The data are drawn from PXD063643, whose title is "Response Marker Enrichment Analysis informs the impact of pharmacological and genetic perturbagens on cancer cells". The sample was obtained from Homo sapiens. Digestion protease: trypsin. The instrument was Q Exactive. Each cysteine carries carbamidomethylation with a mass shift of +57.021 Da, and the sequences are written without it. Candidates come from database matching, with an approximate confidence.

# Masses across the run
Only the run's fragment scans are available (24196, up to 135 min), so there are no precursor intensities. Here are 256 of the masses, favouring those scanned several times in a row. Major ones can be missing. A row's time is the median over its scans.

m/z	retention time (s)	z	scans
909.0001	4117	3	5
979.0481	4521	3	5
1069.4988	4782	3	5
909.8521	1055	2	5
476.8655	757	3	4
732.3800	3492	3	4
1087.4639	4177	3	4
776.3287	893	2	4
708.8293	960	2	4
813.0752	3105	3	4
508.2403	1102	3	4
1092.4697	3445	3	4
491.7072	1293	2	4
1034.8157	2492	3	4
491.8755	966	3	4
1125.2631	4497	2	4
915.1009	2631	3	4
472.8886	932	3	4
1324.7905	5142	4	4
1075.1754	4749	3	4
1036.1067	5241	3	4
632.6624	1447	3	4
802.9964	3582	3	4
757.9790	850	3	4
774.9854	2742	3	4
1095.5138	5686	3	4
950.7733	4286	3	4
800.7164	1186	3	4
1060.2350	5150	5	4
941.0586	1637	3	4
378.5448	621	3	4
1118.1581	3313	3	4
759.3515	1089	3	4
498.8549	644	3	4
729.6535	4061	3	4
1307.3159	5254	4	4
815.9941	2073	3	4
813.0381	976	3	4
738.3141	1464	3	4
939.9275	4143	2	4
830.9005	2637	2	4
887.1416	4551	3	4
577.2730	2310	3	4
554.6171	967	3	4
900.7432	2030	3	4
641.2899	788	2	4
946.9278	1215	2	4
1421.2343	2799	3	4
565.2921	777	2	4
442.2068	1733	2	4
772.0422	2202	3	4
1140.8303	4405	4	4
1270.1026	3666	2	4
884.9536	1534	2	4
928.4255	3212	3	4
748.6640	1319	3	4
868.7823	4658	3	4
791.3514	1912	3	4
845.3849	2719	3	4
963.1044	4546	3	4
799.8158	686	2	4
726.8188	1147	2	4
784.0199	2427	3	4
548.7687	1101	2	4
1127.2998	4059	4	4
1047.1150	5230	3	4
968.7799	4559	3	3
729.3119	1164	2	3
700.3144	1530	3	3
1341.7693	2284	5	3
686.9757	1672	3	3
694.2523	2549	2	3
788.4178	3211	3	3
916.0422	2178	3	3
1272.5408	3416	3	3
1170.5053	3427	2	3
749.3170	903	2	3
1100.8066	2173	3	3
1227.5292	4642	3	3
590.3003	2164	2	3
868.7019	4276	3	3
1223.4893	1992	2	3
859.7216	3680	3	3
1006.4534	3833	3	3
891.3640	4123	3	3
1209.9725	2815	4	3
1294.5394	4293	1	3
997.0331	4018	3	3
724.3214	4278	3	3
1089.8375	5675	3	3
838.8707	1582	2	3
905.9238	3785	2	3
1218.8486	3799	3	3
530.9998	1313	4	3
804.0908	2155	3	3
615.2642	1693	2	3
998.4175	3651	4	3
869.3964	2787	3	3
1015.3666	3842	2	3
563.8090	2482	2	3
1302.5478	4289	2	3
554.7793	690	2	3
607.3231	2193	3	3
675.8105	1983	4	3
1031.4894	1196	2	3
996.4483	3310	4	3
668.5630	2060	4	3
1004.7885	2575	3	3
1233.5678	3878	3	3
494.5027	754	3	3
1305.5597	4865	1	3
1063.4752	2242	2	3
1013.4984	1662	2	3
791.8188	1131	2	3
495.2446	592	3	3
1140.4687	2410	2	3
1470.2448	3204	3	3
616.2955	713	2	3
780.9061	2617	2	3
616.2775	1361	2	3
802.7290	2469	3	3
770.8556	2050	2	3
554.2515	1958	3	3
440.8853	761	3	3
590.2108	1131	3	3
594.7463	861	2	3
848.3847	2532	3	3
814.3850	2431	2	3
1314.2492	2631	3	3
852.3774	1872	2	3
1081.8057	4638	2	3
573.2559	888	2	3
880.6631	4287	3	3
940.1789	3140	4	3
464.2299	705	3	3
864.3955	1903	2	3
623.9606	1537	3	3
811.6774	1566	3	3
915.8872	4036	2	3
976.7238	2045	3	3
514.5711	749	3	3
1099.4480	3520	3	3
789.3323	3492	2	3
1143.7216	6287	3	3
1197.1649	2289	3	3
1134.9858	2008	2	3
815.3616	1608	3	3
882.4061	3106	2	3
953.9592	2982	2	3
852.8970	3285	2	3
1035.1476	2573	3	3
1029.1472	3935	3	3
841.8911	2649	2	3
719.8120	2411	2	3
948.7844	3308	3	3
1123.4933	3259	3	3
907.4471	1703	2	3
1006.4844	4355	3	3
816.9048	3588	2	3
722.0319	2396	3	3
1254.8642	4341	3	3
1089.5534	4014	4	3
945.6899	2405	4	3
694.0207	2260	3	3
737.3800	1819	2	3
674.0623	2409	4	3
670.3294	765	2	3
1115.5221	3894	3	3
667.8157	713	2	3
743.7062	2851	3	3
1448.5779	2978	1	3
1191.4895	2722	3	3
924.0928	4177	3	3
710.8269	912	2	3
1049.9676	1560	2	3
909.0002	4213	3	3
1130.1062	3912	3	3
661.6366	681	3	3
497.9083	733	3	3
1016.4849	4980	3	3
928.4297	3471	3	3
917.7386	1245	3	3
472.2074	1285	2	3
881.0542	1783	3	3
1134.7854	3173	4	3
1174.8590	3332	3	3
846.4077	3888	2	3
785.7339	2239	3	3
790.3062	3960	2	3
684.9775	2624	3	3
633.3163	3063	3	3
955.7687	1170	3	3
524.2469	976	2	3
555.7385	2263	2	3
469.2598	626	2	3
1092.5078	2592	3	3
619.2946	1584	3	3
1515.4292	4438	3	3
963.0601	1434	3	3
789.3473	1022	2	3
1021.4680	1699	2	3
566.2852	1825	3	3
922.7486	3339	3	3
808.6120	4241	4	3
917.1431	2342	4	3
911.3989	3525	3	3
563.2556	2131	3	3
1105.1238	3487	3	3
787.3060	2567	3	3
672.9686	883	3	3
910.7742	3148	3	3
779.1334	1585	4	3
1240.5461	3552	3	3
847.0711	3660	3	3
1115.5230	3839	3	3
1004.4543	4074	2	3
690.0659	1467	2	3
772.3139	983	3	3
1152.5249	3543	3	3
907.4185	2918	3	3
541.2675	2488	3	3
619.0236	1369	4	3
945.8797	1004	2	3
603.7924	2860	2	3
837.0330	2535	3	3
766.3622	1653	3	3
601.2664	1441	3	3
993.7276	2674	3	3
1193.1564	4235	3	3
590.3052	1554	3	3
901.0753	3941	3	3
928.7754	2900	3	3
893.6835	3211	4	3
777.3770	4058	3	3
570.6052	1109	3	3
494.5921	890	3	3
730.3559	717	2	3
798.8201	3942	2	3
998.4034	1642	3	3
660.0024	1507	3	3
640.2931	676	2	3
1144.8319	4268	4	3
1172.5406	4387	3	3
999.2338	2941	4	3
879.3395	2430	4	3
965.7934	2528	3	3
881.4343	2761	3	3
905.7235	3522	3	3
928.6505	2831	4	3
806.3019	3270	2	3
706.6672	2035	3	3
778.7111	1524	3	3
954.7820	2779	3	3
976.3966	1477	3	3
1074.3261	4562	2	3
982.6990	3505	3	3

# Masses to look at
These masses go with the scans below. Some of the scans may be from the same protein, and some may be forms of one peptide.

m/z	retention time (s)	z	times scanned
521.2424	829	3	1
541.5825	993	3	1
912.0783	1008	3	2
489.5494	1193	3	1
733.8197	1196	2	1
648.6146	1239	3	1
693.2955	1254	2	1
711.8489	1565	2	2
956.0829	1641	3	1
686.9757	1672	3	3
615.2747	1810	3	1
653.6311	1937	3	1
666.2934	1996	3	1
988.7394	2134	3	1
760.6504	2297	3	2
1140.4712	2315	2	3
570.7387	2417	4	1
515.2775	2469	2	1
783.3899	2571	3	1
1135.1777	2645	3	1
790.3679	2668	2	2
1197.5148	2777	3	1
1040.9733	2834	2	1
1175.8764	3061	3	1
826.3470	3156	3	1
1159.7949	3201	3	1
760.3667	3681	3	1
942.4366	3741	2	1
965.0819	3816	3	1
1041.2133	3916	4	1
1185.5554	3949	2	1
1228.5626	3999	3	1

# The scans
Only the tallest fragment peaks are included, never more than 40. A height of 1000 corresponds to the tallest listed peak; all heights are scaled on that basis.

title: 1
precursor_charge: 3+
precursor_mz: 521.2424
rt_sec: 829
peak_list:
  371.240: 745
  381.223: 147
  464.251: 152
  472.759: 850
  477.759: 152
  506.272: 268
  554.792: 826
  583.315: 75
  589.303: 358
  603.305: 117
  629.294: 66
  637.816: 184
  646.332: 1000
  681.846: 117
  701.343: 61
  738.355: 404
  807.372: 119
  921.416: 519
Fragment matches: 371.24 is y3 | 477.76 is y9^2 | 506.27 is y10^2 | 554.79 is y11^2 | 583.32 is y5 | 589.30 is y12-H3PO4^2 | 629.29 is y12-H2O^2 | 646.33 is y13-H3PO4^2 | 681.85 is y14-H3PO4^2
Ranking:
* TANS[Phospho]PGSGARPDPVR, 99%
Protein: Probable ATP-dependent RNA helicase DDX10 (DDX10, Q13206)

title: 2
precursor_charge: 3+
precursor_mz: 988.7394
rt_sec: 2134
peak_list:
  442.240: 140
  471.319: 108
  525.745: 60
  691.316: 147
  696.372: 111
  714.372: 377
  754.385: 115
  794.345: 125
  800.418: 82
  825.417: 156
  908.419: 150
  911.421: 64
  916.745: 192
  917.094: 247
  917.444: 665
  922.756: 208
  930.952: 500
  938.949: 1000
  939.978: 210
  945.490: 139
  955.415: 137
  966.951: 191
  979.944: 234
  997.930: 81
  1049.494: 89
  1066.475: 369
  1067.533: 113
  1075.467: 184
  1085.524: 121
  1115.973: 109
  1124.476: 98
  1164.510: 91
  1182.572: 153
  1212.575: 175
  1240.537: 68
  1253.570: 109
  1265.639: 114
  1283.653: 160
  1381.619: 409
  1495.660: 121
Fragment matches: 442.24 is y4 | 754.39 is b6 | 800.42 is y7 | 825.42 is b7 | 955.42 is precursor-H3PO4^3 | 1067.53 is b9 | 1085.52 is y10-H3PO4 | 1182.57 is b10 | 1495.66 is b13-H3PO4
Ranking:
* IEFQVHALEDES[Phospho]DGETS[Phospho]DTEKHGTK via the M+2 peak, 60%
* IEFQVHALEDES[Phospho]DGET[Phospho]SDTEKHGTK via the M+2 peak, 20%
* IEFQVHALEDESDGET[Phospho]S[Phospho]DTEKHGTK via the M+2 peak, 5%
* something else, 15%
Protein: Zinc finger protein 106 (ZNF106, Q9H2Y7)

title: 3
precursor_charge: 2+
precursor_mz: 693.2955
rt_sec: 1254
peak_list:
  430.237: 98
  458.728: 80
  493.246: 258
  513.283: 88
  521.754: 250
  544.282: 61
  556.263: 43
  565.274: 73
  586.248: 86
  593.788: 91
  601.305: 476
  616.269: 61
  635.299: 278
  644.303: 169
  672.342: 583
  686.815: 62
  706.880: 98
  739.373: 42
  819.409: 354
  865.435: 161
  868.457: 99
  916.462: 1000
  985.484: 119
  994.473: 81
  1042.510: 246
Fragment matches: 430.24 is y4 | 493.25 is y10-H3PO4^2 | 521.75 is y11-H3PO4^2 | 544.28 is y5 | 565.27 is y12-H3PO4^2 | 593.79 is y13-H3PO4^2 | 601.31 is y6 | 616.27 is b7-H3PO4 | 644.30 is precursor-H3PO4^2 | 672.34 is y7 | 819.41 is y8 | 916.46 is y9 | 985.48 is y10-H3PO4 | 1042.51 is y11-H3PO4
Ranking:
* TGSGS[Phospho]PFAGNSPAR, 99%
Protein: Zinc finger CCCH domain-containing protein 4 (ZC3H4, Q9UPT8)

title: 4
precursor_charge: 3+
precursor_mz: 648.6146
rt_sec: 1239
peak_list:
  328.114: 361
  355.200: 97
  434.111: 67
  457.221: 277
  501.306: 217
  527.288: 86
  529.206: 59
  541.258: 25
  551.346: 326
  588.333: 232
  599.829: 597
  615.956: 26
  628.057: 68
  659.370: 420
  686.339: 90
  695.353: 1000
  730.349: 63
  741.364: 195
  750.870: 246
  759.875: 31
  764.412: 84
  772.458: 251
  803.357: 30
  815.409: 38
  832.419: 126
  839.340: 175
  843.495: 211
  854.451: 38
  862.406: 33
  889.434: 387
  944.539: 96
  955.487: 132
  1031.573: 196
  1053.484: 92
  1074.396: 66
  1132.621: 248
Fragment matches: 328.11 is b3-H3PO4 | 355.20 is int. PEK | 501.31 is y4 | 588.33 is y5 | 615.96 is precursor-H3PO4^3 | 659.37 is y6 | 686.34 is y13-H2O^2 | 695.35 is y13^2 | 750.87 is y14-H2O^2 | 759.88 is y14^2 | 772.46 is y7 | 843.50 is y8 | 944.54 is y9 | 1031.57 is y10 | 1074.40 is b10-H3PO4 | 1132.62 is y11
Ranking:
* S[Phospho]EEEPCTSTAIASPEKK, 99%
Protein: Nucleolar protein 58 (NOP58, Q9Y2X3)

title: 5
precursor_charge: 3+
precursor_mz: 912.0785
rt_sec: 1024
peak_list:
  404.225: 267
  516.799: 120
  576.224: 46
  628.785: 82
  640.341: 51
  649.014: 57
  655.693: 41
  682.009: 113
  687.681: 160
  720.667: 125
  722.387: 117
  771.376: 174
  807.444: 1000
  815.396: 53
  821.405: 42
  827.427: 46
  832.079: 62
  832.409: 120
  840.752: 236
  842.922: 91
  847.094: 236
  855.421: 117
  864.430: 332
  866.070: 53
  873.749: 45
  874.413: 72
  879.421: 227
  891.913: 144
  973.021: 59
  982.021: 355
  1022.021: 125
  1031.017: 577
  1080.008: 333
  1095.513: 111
Fragment matches: 404.23 is y7^2 | 516.80 is y9^2 | 576.22 is b6 | 722.39 is y14-H3PO4^2 | 771.38 is y14^2 | 807.44 is y7 | 879.42 is precursor-H3PO4^3 | 1031.02 is y19-H3PO4^2 | 1080.01 is y19^2 | 1095.51 is b11-H3PO4
Ranking:
* GSTTNDPPKQS[Phospho]PGSTS[Phospho]PKPPHTLSR, 40%
* GSTTNDPPKQS[Phospho]PGS[Phospho]TSPKPPHTLSR, 10%
* GSTTNDPPKQS[Phospho]PGST[Phospho]SPKPPHTLSR, 5%
* something else, 45%
Protein: Ribosomal RNA-processing protein 8 (RRP8, O43159), if the peptide is right

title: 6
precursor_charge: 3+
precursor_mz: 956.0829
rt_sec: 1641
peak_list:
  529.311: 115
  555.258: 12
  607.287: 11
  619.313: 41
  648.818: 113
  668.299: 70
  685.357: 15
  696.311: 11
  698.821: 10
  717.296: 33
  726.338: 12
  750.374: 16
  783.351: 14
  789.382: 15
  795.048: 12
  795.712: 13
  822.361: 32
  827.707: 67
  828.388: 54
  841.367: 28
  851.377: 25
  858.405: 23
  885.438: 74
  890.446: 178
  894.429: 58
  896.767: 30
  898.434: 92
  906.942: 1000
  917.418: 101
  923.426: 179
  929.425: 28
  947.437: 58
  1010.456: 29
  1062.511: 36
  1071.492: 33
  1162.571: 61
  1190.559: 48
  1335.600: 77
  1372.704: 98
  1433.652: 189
Fragment matches: 529.31 is y5 | 555.26 is y10-H3PO4^2 | 668.30 is y12-H3PO4^2 | 685.36 is y7-H3PO4 | 696.31 is y6 | 717.30 is y12^2 | 750.37 is b7 | 783.35 is y7 | 789.38 is b8-H2O | 894.43 is b9 | 923.43 is precursor-H3PO4^3 | 929.43 is b18-H3PO4^2 | 1062.51 is b11 | 1190.56 is b12 | 1335.60 is y12-H3PO4 | 1433.65 is b14
Ranking:
* SSLPLDHGSPAQENPES[Phospho]EKSS[Phospho]PAVSR, 80%
* something else, 20%
Protein: DENN domain-containing protein 4C (DENND4C, Q5VZ89), if the peptide is right

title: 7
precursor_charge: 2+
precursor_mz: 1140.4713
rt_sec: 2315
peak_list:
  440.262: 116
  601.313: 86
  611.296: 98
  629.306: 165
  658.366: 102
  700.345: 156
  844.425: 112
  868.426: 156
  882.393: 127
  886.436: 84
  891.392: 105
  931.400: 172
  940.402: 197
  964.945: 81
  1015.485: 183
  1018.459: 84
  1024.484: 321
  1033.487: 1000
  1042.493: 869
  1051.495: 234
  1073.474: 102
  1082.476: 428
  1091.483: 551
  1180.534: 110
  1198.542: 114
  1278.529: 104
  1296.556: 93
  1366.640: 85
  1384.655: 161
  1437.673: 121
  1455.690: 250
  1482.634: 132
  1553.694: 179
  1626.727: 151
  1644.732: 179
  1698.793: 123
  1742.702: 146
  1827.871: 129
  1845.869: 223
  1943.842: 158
Fragment matches: 440.26 is y4 | 601.31 is a6 | 611.30 is b6-H2O | 629.31 is b6 | 658.37 is y6 | 700.35 is b7 | 844.43 is y8 | 868.43 is b9-H2O | 886.44 is b9 | 940.40 is b18-H3PO4^2 | 1015.49 is b10 | 1091.48 is precursor-H3PO4^2 | 1482.63 is y14-H3PO4 | 1742.70 is b17-H3PO4 | 1943.84 is y19-H3PO4
Ranking:
* HTFSGVASVES[Phospho]SS[Phospho]GEAFHVGK, 35%
* HTFSGVASVES[Phospho]S[Phospho]SGEAFHVGK, 35%
* HTFSGVASVESS[Phospho]S[Phospho]GEAFHVGK, 20%
Protein: Alpha-2-HS-glycoprotein (AHSG, P12763, Bos taurus), a common contaminant

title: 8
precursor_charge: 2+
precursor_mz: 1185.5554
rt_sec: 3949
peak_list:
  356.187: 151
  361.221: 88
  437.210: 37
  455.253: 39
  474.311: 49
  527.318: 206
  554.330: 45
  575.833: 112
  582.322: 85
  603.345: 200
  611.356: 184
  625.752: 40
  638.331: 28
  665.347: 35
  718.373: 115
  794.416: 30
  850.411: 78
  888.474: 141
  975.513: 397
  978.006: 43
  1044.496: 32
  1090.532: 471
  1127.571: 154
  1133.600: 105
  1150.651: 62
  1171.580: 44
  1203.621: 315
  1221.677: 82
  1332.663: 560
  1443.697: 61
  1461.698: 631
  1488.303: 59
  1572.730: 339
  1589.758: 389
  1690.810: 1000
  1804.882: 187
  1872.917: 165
Fragment matches: 361.22 is y3 | 474.31 is y4 | 582.32 is b6-H3PO4 | 603.35 is y5 | 718.37 is y6 | 888.47 is y8 | 975.51 is y9 | 1090.53 is y10 | 1203.62 is y11 | 1332.66 is y12 | 1443.70 is y13-H2O | 1461.70 is y13 | 1572.73 is y14-NH3 | 1589.76 is y14 | 1690.81 is y15 | 1872.92 is y17-H3PO4
Ranking:
* SVNVS[Phospho]LTQEELDSGLDELSVR, 90%
* S[Phospho]VNVSLTQEELDSGLDELSVR, 10%
Protein: PALM2-AKAP2 fusion protein (PALM2AKAP2, Q9Y2D5)

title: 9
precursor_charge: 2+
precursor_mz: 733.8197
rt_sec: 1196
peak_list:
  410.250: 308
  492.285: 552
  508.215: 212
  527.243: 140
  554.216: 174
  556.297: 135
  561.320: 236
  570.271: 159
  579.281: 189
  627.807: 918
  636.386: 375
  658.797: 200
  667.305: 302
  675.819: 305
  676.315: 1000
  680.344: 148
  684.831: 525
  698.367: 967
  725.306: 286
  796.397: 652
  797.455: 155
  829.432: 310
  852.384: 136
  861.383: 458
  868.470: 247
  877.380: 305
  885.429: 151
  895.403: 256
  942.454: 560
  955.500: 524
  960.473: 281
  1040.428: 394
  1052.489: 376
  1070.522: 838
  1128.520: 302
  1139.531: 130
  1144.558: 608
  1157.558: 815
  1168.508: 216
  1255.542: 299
Fragment matches: 492.29 is y4 | 527.24 is y9^2 | 554.22 is b6-H2O | 579.28 is y11-H3PO4^2 | 627.81 is y12-H3PO4^2 | 684.83 is precursor-H3PO4^2 | 698.37 is y6-H3PO4 | 725.31 is precursor-NH3^2 | 868.47 is y8-H3PO4 | 877.38 is b9-H3PO4 | 895.40 is y7 | 955.50 is y9-H3PO4 | 1070.52 is y10-H3PO4 | 1157.56 is y11-H3PO4 | 1168.51 is y10 | 1255.54 is y11
Ranking:
* NPSDSAVHS[Phospho]PFTK, 99%
Protein: Ubiquitin-associated protein 2-like (UBAP2L, Q14157)

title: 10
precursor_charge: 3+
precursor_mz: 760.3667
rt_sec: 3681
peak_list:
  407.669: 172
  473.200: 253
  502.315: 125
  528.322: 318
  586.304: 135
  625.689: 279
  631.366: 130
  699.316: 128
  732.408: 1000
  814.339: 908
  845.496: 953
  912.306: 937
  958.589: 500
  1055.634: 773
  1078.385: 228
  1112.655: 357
Fragment matches: 528.32 is y9^2 | 631.37 is y5 | 699.32 is b7-H3PO4 | 732.41 is y6 | 814.34 is b8-H3PO4 | 845.50 is y7 | 912.31 is b8 | 958.59 is y8 | 1055.63 is y9 | 1078.39 is b10-H2O | 1112.66 is y10
Ranking:
* PGSYS[Phospho]PQDPSAGPLLTEELIK, 75%
* PGS[Phospho]YSPQDPSAGPLLTEELIK, 15%
Protein: Regulation of nuclear pre-mRNA domain-containing protein 1B (RPRD1B, Q9NQG5)

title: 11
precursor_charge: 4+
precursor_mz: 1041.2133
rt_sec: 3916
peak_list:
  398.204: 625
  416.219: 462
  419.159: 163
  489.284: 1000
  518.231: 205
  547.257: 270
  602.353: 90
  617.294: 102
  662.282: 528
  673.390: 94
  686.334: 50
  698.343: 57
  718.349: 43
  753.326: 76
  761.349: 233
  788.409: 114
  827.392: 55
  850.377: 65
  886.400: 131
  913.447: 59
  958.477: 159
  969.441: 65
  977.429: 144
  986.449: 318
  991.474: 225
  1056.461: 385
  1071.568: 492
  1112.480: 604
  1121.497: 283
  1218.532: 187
Fragment matches: 602.35 is y6 | 673.39 is y7 | 698.34 is b5 | 788.41 is y8 | 827.39 is b6 | 886.40 is b14^2 | 958.48 is y10-H3PO4 | 977.43 is b16-H2O^2 | 986.45 is b16^2 | 1056.46 is b8 | 1071.57 is y11-H3PO4 | 1121.50 is b19-H3PO4^2
Ranking:
* FHINWEDNTEKLEDAES[Phospho]SNPNLQSLLS[Phospho]TDALPSASK via the M+1 peak, 25%
* FHINWEDNTEKLEDAES[Phospho]SNPNLQSLLST[Phospho]DALPSASK via the M+1 peak, 20%
* FHINWEDNTEKLEDAESS[Phospho]NPNLQSLLS[Phospho]TDALPSASK via the M+1 peak, 15%
* FHINWEDNTEKLEDAESS[Phospho]NPNLQSLLST[Phospho]DALPSASK via the M+1 peak, 10%
* something else, 30%
Protein: Histone chaperone ASF1A (ASF1A, Q9Y294), if the peptide is right

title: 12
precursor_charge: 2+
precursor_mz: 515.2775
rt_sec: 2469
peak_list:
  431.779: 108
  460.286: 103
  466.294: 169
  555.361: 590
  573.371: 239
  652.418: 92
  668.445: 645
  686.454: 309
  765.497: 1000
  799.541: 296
Fragment matches: 431.78 is y8^2 | 466.29 is precursor-H3PO4^2 | 555.36 is y5 | 668.45 is y6 | 765.50 is y7
Ranking:
* S[Phospho]PPLPAVIR, 99%
Protein: ATPase MORC2 (MORC2, Q9Y6X9)

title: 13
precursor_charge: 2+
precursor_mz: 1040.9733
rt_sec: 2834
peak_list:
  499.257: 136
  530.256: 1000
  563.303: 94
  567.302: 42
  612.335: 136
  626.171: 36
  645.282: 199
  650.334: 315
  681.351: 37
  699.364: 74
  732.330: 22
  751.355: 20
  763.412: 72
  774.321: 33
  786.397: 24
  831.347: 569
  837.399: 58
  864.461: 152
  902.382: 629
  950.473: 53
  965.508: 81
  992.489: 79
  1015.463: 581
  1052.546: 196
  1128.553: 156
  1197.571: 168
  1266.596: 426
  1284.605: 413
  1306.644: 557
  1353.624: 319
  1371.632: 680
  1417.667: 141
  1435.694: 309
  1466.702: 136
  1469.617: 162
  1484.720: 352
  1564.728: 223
Fragment matches: 499.26 is b5 | 530.26 is y4 | 612.34 is b6 | 645.28 is y5 | 681.35 is b7-H2O | 699.36 is b7 | 774.32 is y6 | 786.40 is b8 | 831.35 is y7 | 902.38 is y8 | 1015.46 is y9 | 1128.55 is y10 | 1197.57 is y11-H3PO4 | 1284.61 is y12-H3PO4 | 1371.63 is y13-H3PO4 | 1469.62 is y13 | 1484.72 is y14-H3PO4
Ranking:
* AAVQELSSS[Phospho]ILAGEDPEER, 98%
Protein: Presenilin-1 (PSEN1, P49768)

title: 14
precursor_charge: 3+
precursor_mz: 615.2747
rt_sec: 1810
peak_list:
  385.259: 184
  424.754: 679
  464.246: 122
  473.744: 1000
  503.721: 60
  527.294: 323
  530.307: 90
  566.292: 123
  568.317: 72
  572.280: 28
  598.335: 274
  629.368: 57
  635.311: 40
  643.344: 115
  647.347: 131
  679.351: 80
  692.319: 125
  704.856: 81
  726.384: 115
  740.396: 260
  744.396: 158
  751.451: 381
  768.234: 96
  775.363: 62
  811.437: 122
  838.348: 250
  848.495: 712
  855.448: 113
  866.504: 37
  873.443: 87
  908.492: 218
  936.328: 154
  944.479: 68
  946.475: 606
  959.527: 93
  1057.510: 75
Fragment matches: 527.29 is y5 | 598.34 is y6 | 740.40 is y8 | 768.23 is b7 | 811.44 is y9 | 838.35 is b9-H3PO4 | 908.49 is y10 | 936.33 is b9
Ranking:
* S[Phospho]PS[Phospho]PAPAPAPAAAAGPPTR, 90%
Protein: Splicing factor, arginine/serine-rich 19 (SCAF1, Q9H7N4)

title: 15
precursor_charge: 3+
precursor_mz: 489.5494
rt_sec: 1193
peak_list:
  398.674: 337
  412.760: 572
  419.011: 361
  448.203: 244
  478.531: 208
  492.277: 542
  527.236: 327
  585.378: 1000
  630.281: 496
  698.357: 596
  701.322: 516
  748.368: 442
Fragment matches: 398.67 is y6^2 | 448.20 is y7^2 | 492.28 is y4 | 527.24 is y9^2 | 698.36 is y6-H3PO4
Ranking:
* NPSDSAVHS[Phospho]PFTK, 90%
Protein: Ubiquitin-associated protein 2-like (UBAP2L, Q14157)

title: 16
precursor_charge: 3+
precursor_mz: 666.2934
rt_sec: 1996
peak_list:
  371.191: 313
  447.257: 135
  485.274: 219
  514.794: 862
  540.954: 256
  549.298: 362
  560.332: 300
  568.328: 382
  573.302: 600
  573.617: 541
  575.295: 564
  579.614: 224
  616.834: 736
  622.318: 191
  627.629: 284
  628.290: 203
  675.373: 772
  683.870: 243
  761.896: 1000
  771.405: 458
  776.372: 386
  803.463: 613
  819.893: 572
Fragment matches: 447.26 is y4 | 485.27 is int. QKDL | 514.79 is y9^2 | 549.30 is y10-H3PO4^2 | 560.33 is y5 | 675.37 is y6 | 776.37 is y14-H3PO4^2 | 803.46 is y7 | 819.89 is y15-H3PO4^2
Ranking:
* YPSS[Phospho]ISSS[Phospho]PQKDLTQAK, 35%
* YPSSIS[Phospho]SS[Phospho]PQKDLTQAK, 25%
* YPSSISS[Phospho]S[Phospho]PQKDLTQAK, 10%
* YPS[Phospho]SISSS[Phospho]PQKDLTQAK, 10%
* something else, 20%
Protein: Ubiquitin-associated protein 2-like (UBAP2L, Q14157), if the peptide is right

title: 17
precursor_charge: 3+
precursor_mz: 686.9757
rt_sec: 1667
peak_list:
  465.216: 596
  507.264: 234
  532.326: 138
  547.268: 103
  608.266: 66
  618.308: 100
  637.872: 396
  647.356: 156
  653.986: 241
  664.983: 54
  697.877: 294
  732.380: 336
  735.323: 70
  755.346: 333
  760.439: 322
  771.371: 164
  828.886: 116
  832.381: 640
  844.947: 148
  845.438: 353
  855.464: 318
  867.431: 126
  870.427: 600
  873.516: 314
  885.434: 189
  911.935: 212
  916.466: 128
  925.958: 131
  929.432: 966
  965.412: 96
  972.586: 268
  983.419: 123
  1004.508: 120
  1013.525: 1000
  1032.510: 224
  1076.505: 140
Fragment matches: 465.22 is y8^2 | 735.32 is y6 | 832.38 is y7 | 885.43 is b8-H3PO4 | 916.47 is y16-H3PO4^2 | 929.43 is y8 | 965.41 is b8-H2O | 983.42 is b8 | 1032.51 is b9-H3PO4 | 1076.51 is y9
Ranking:
* ERTSS[Phospho]LTQFPPSQSEER, 35%
* ERTS[Phospho]SLTQFPPSQSEER, 35%
* ERT[Phospho]SSLTQFPPSQSEER, 20%
* something else, 10%
Protein: Ran-binding protein 3 (RANBP3, Q9H6Z4)

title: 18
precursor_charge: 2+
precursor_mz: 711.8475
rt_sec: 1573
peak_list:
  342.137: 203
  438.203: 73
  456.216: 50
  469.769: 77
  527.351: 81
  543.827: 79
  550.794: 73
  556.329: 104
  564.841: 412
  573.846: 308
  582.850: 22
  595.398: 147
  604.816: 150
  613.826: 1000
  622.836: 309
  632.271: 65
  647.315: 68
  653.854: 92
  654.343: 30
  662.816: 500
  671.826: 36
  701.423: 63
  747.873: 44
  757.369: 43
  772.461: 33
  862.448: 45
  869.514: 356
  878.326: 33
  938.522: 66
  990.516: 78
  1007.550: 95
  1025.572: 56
Fragment matches: 456.22 is b5-H3PO4 | 469.77 is y10-H3PO4^2 | 527.35 is y5 | 701.42 is y7 | 772.46 is y8 | 869.51 is y9 | 878.33 is b9-H2O | 938.52 is y10-H3PO4 | 1025.57 is y11-H3PO4
Ranking:
* TPTSS[Phospho]PASSPLVAK, 85%
* something else, 15%
Protein: Ribosomal RNA processing protein 1 homolog B (RRP1B, Q14684)

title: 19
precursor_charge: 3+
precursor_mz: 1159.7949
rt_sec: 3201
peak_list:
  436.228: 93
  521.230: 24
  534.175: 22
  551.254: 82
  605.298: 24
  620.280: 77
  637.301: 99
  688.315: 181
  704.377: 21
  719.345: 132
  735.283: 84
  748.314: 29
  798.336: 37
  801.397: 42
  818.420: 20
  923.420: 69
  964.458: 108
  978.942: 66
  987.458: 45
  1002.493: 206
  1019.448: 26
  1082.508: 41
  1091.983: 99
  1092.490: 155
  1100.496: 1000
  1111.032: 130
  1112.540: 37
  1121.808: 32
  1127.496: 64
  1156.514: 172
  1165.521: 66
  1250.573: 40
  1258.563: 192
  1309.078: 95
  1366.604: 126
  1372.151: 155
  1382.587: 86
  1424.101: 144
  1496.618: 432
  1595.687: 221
Fragment matches: 436.23 is y3 | 534.18 is b5-H3PO4 | 551.25 is y4 | 688.32 is y5 | 801.40 is y6 | 923.42 is y14^2 | 964.46 is y7 | 978.94 is y15-NH3^2 | 987.46 is y15^2 | 1091.98 is y17-NH3^2 | 1092.49 is y17-NH3^2 13C | 1100.50 is y17^2 | 1156.51 is y18-NH3^2 | 1382.59 is y10 | 1496.62 is y11 | 1595.69 is y12
Ranking:
* GYDS[Phospho]EDDTWEPEQHLVNCEEYIHDFNR, 50%
* GYDSEDDT[Phospho]WEPEQHLVNCEEYIHDFNR, 25%
* GY[Phospho]DSEDDTWEPEQHLVNCEEYIHDFNR, 10%
Protein: Chromodomain Y-like protein (CDYL, Q9Y232)

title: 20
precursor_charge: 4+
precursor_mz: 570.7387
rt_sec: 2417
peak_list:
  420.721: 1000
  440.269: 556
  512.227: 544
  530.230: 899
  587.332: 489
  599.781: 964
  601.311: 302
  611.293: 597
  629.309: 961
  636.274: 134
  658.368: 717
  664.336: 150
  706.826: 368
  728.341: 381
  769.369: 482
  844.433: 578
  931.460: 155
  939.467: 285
Fragment matches: 440.27 is y4 | 512.23 is b5-H2O | 530.23 is b5 | 587.33 is y5 | 601.31 is a6 | 611.29 is b6-H2O | 629.31 is b6 | 658.37 is y6 | 769.37 is b8-H3PO4 | 844.43 is y8 | 931.46 is y9
Ranking:
* HTFSGVAS[Phospho]VES[Phospho]SSGEAFHVGK, 40%
* HTFSGVAS[Phospho]VESS[Phospho]SGEAFHVGK, 25%
* HTFSGVASVES[Phospho]S[Phospho]SGEAFHVGK, 10%
* something else, 25%
Protein: Alpha-2-HS-glycoprotein (AHSG, P12763, Bos taurus), a common contaminant, if the peptide is right

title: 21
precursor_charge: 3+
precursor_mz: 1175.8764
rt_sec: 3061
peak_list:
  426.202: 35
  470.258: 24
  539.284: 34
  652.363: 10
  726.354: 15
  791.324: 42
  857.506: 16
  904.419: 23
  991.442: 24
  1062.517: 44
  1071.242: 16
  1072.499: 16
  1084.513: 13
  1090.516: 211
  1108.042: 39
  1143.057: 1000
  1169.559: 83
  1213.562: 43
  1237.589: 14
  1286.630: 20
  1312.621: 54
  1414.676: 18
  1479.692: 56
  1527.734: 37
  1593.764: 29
Fragment matches: 470.26 is y4 | 539.28 is y5-H3PO4 | 652.36 is y6-H3PO4 | 791.32 is b6 | 904.42 is b7 | 991.44 is b8 | 1062.52 is a9 | 1072.50 is b9-H2O | 1084.51 is y10-H3PO4 | 1090.52 is b9 | 1108.04 is b19^2 | 1169.56 is b10-H2O | 1213.56 is y11-H3PO4 | 1286.63 is b11 | 1312.62 is y12-H3PO4 | 1414.68 is b12 | 1479.69 is b26-H3PO4^2 | 1527.73 is y14-H3PO4
Ranking:
* REDFQDISVPVQEDELSKVEESSEIS[Phospho]PEPK, 85%
* something else, 15%
Protein: Ubiquitin carboxyl-terminal hydrolase 1 (USP1, O94782)

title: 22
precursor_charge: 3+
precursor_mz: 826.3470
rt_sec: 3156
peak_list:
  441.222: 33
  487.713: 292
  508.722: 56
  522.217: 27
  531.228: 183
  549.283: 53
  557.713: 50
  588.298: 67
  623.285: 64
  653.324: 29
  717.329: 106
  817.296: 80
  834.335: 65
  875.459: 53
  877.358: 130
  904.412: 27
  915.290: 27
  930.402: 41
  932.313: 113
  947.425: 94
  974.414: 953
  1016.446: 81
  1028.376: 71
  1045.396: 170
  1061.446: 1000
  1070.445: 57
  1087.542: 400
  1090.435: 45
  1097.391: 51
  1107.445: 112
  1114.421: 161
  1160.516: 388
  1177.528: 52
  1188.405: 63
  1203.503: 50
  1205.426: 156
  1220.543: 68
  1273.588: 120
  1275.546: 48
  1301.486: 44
Fragment matches: no assignments
Ranking: no confident match

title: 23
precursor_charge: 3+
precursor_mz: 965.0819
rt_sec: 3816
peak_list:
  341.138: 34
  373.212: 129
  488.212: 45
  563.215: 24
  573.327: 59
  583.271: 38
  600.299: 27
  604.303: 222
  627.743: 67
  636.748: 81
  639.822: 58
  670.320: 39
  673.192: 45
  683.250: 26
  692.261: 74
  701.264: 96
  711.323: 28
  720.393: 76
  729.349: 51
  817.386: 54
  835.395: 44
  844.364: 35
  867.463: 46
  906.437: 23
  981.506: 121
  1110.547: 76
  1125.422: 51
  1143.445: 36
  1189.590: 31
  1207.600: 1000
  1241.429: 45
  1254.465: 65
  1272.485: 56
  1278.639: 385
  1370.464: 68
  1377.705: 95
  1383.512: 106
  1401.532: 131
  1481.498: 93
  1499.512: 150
Fragment matches: no assignments
Ranking: unknown

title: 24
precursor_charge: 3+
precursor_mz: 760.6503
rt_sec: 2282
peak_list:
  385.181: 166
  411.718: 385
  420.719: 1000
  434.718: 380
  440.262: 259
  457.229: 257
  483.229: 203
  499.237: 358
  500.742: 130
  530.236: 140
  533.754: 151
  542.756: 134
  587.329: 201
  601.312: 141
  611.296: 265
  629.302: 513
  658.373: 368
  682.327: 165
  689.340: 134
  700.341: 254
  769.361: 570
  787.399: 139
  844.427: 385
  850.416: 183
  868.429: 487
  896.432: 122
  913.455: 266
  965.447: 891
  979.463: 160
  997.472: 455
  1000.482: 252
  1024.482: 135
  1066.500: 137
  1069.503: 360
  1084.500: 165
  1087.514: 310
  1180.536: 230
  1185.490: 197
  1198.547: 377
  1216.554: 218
Fragment matches: 385.18 is b8-H3PO4^2 | 434.72 is b9-H3PO4^2 | 440.26 is y4 | 457.23 is y9-H3PO4^2 | 499.24 is b10-H3PO4^2 | 500.74 is y10-H3PO4^2 | 530.24 is b5 | 542.76 is b11-H3PO4^2 | 587.33 is y5 | 601.31 is a6 | 611.30 is b6-H2O | 629.30 is b6 | 658.37 is y6 | 682.33 is b7-H2O | 700.34 is b7 | 769.36 is b8-H3PO4 | 844.43 is y8 | 868.43 is b9-H3PO4 | 913.46 is y9-H3PO4 | 997.47 is b10-H3PO4 | 1000.48 is y10-H3PO4 | 1084.50 is b11-H3PO4 | 1087.51 is y11-H3PO4 | 1185.49 is y11 | 1216.55 is y12-H3PO4
Ranking:
* HTFSGVAS[Phospho]VESSS[Phospho]GEAFHVGK, 98%
Protein: Alpha-2-HS-glycoprotein (AHSG, P12763, Bos taurus), a common contaminant

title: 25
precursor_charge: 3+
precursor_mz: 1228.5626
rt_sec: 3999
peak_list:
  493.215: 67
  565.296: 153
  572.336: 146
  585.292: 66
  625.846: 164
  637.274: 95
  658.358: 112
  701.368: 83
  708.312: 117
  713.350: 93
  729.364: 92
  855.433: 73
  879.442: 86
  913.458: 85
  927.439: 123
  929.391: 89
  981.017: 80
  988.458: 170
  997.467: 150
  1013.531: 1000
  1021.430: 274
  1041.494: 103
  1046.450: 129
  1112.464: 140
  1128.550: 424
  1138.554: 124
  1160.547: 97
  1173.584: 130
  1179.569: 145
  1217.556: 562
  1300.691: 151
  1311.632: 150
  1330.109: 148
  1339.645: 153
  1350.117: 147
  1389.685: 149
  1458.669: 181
Fragment matches: no assignments
Ranking: unknown

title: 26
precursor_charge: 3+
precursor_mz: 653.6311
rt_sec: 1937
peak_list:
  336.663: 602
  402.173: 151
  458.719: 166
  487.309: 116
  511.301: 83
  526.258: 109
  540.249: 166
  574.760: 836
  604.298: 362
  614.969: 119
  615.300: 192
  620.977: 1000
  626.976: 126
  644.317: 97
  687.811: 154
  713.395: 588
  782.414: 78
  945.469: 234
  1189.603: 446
Fragment matches: 402.17 is b6^2 | 458.72 is b7^2 | 540.25 is b8^2 | 574.76 is b9-H3PO4^2 | 620.98 is precursor-H3PO4^3 | 687.81 is b11-H3PO4^2 | 713.40 is y6 | 782.41 is y7-H3PO4 | 945.47 is y8-H3PO4 | 1189.60 is y10-H3PO4
Ranking:
* RRDEDMLYS[Phospho]PELAQR, 90%
Protein: WW domain-binding protein 11 (WBP11, Q9Y2W2)

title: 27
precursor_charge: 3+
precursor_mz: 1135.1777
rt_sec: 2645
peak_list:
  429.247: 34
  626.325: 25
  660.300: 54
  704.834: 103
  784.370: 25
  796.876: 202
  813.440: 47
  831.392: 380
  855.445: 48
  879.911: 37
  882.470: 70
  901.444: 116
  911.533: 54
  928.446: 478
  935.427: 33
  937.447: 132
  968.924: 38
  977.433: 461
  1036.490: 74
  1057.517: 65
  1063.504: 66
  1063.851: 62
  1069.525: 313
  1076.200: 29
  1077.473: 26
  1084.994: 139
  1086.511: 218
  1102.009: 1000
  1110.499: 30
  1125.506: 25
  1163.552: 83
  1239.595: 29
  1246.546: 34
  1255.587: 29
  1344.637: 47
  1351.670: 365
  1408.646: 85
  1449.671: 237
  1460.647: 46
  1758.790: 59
Fragment matches: no assignments
Ranking: unidentified

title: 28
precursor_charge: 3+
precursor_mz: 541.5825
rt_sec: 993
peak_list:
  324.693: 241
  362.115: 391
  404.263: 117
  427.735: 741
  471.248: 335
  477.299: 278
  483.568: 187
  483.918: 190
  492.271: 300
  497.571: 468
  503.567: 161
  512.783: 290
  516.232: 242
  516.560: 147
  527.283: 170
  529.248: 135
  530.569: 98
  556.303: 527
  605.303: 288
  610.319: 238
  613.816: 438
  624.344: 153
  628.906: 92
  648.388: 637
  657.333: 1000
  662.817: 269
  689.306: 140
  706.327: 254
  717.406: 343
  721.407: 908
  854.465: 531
Fragment matches: 324.69 is y5^2 | 404.26 is y3 | 427.74 is y7-H3PO4^2 | 512.78 is y9-H3PO4^2 | 556.30 is y10-H3PO4^2 | 605.30 is y10^2 | 613.82 is y11-H3PO4^2 | 648.39 is y5 | 657.33 is y12-H3PO4^2 | 662.82 is y11^2 | 706.33 is y12^2 | 717.41 is y6-H3PO4 | 854.47 is y7-H3PO4
Ranking:
* NPSDSAVHS[Phospho]PFTKR, 99%
Protein: Ubiquitin-associated protein 2-like (UBAP2L, Q14157)

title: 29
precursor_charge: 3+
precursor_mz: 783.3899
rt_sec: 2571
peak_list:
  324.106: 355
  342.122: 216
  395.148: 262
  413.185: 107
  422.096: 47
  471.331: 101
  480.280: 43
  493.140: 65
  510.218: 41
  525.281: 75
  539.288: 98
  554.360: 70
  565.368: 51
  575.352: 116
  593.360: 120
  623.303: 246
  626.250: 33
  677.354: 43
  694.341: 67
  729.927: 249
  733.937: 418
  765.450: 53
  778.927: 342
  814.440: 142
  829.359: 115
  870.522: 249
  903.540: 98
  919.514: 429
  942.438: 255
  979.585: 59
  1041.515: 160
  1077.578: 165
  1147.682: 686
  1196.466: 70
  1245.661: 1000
Fragment matches: 422.10 is b3-H2O | 471.33 is y4 | 480.28 is int. PLAPT | 493.14 is b4-H2O | 510.22 is b5-H3PO4 | 539.29 is y9^2 | 554.36 is y5-H3PO4 | 623.30 is b6-H3PO4 | 694.34 is b7-H3PO4 | 765.45 is y15-H3PO4^2 | 778.93 is y14^2 | 814.44 is y15^2 | 870.52 is y17-H3PO4^2 | 919.51 is y17^2 | 979.59 is y9-H3PO4 | 1077.58 is y9 | 1147.68 is y11-H3PO4 | 1245.66 is y11
Ranking:
* [Acetyl]-S[Phospho]ETAPLAPTIPAPAEKT[Phospho]PVKK, 85%
* [Acetyl]-SET[Phospho]APLAPTIPAPAEKT[Phospho]PVKK, 5%
Protein: Histone H1.3 (H1-3, P16402)

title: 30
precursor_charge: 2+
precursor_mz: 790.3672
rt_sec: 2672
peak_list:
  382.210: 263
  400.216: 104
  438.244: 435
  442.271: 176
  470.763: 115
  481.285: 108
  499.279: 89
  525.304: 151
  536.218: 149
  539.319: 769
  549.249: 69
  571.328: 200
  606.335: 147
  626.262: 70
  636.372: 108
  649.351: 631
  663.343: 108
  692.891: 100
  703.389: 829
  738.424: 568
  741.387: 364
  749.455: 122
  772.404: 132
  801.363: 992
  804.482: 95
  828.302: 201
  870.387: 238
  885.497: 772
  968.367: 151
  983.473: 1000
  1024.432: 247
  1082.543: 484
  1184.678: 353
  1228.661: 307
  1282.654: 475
Fragment matches: 382.21 is b4-H2O | 400.22 is b4 | 438.24 is y4-H3PO4 | 481.29 is b5-H2O | 499.28 is b5 | 536.22 is y4 | 606.34 is y6-H3PO4 | 703.39 is y7-H3PO4 | 741.39 is precursor-H3PO4^2 | 801.36 is y7 | 870.39 is y8-H3PO4 | 968.37 is y8 | 983.47 is y9-H3PO4 | 1082.54 is y10-H3PO4 | 1282.65 is y12-H3PO4
Ranking:
* AQSLVIS[Phospho]PPAPS[Phospho]PR, 99%
Protein: Proliferation marker protein Ki-67 (MKI67, P46013)

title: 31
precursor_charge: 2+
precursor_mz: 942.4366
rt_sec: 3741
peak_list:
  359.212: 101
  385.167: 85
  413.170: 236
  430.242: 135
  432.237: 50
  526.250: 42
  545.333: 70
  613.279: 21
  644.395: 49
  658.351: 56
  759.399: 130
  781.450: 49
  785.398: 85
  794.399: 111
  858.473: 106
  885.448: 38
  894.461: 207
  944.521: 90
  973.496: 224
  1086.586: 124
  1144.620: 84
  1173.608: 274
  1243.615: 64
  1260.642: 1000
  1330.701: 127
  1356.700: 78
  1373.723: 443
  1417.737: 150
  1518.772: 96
Fragment matches: 413.17 is b4-H3PO4 | 430.24 is y4 | 526.25 is b5-H3PO4 | 613.28 is b6-H3PO4 | 658.35 is y6 | 759.40 is y7 | 858.47 is y8 | 973.50 is y9 | 1086.59 is y10 | 1173.61 is y11 | 1243.62 is y12-NH3 | 1260.64 is y12 | 1356.70 is y13-NH3 | 1373.72 is y13
Ranking:
* DDS[Phospho]IISSLDVTDIAPSR, 99%
Protein: DNA repair protein XRCC4 (XRCC4, Q13426)

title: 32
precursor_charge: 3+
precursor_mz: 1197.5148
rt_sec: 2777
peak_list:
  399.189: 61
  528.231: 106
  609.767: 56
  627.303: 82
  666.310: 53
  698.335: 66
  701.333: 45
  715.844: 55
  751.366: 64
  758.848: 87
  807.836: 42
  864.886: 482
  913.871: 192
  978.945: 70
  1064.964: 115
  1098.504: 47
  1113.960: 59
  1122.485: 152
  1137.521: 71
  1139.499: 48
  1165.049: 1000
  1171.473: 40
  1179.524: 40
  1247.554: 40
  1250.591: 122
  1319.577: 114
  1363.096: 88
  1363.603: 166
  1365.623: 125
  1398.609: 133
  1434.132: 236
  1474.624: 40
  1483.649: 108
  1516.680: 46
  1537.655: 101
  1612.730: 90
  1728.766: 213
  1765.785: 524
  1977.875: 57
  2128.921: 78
Fragment matches: 399.19 is b4 | 528.23 is b5 | 627.30 is b6 | 698.34 is b7 | 751.37 is b8-H2O | 758.85 is y15-H3PO4^2 | 807.84 is y15^2 | 864.89 is y17-H3PO4^2 | 913.87 is y17^2 | 978.95 is y19-H3PO4^2 | 1064.96 is y21-H3PO4^2 | 1113.96 is y21^2 | 1137.52 is b12 | 1250.59 is b13 | 1516.68 is y15-H3PO4 | 1728.77 is y17-H3PO4 | 2128.92 is y21-H3PO4
Ranking:
* [Acetyl]-AGVEEVAASGSHLNGDLDPDDREEGAAS[Phospho]TAEEAAK, 55%
* [Acetyl]-AGVEEVAASGSHLNGDLDPDDREEGAAST[Phospho]AEEAAK, 35%
Protein: Methionine aminopeptidase 2 (METAP2, P50579)

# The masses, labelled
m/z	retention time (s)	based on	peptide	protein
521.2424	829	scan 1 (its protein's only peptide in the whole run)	TANS[Phospho]PGSGARPDPVR	DDX10 (rests on one peptide)
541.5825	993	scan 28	NPSDSAVHS[Phospho]PFTKR	UBAP2L
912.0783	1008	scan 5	GSTTNDPPKQS[Phospho]PGSTS[Phospho]PKPPHTLSR (only a guess)	RRP8, if the peptide is right
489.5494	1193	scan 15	NPSDSAVHS[Phospho]PFTK	UBAP2L
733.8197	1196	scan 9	NPSDSAVHS[Phospho]PFTK	UBAP2L
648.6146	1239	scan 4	S[Phospho]EEEPCTSTAIASPEKK	NOP58
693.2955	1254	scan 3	TGSGS[Phospho]PFAGNSPAR	ZC3H4
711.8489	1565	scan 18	TPTSS[Phospho]PASSPLVAK	RRP1B
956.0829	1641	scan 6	SSLPLDHGSPAQENPES[Phospho]EKSS[Phospho]PAVSR (uncertain)	DENND4C, if the peptide is right
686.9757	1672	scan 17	ERTSS[Phospho]LTQFPPSQSEER (site uncertain)	RANBP3
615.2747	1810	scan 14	S[Phospho]PS[Phospho]PAPAPAPAAAAGPPTR	SCAF1
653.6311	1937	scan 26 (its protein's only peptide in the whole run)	RRDEDMLYS[Phospho]PELAQR	WBP11 (rests on one peptide)
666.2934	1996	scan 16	YPSS[Phospho]ISSS[Phospho]PQKDLTQAK (only a guess)	UBAP2L, if the peptide is right
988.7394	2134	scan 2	IEFQVHALEDES[Phospho]DGETS[Phospho]DTEKHGTK via the M+2 peak (site uncertain)	ZNF106
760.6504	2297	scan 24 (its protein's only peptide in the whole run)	HTFSGVAS[Phospho]VESSS[Phospho]GEAFHVGK	AHSG of Bos taurus, a contaminant (rests on one peptide)
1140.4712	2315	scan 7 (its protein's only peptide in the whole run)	HTFSGVASVES[Phospho]SS[Phospho]GEAFHVGK (site uncertain)	AHSG of Bos taurus, a contaminant (rests on one peptide)
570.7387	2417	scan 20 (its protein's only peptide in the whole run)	HTFSGVAS[Phospho]VES[Phospho]SSGEAFHVGK (only a guess)	AHSG of Bos taurus, a contaminant, if the peptide is right (rests on one peptide)
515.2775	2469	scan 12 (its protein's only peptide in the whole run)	S[Phospho]PPLPAVIR	MORC2 (rests on one peptide)
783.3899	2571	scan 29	[Acetyl]-S[Phospho]ETAPLAPTIPAPAEKT[Phospho]PVKK (site uncertain)	H1-3
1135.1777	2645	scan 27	unknown	-
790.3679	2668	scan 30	AQSLVIS[Phospho]PPAPS[Phospho]PR	MKI67
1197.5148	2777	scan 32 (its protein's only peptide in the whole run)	[Acetyl]-AGVEEVAASGSHLNGDLDPDDREEGAAS[Phospho]TAEEAAK (site uncertain)	METAP2 (rests on one peptide)
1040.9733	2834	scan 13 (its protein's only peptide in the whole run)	AAVQELSSS[Phospho]ILAGEDPEER	PSEN1 (rests on one peptide)
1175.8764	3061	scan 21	REDFQDISVPVQEDELSKVEESSEIS[Phospho]PEPK	USP1
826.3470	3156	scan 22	unknown	-
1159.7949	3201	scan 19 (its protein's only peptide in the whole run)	GYDS[Phospho]EDDTWEPEQHLVNCEEYIHDFNR (site uncertain)	CDYL (rests on one peptide)
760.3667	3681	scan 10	PGSYS[Phospho]PQDPSAGPLLTEELIK (site uncertain)	RPRD1B
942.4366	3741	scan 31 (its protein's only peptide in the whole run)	DDS[Phospho]IISSLDVTDIAPSR	XRCC4 (rests on one peptide)
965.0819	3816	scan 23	unknown	-
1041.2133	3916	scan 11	FHINWEDNTEKLEDAES[Phospho]SNPNLQSLLS[Phospho]TDALPSASK via the M+1 peak (only a guess)	ASF1A, if the peptide is right
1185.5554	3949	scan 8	SVNVS[Phospho]LTQEELDSGLDELSVR (site uncertain)	PALM2AKAP2
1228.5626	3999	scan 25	unknown	-

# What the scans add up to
- Scans 9, 15 and 28: 2 peptides of Ubiquitin-associated protein 2-like (UBAP2L, Q14157). These scans cover residues 408-421 of its 1087 residues. Scan 16 may belong here too.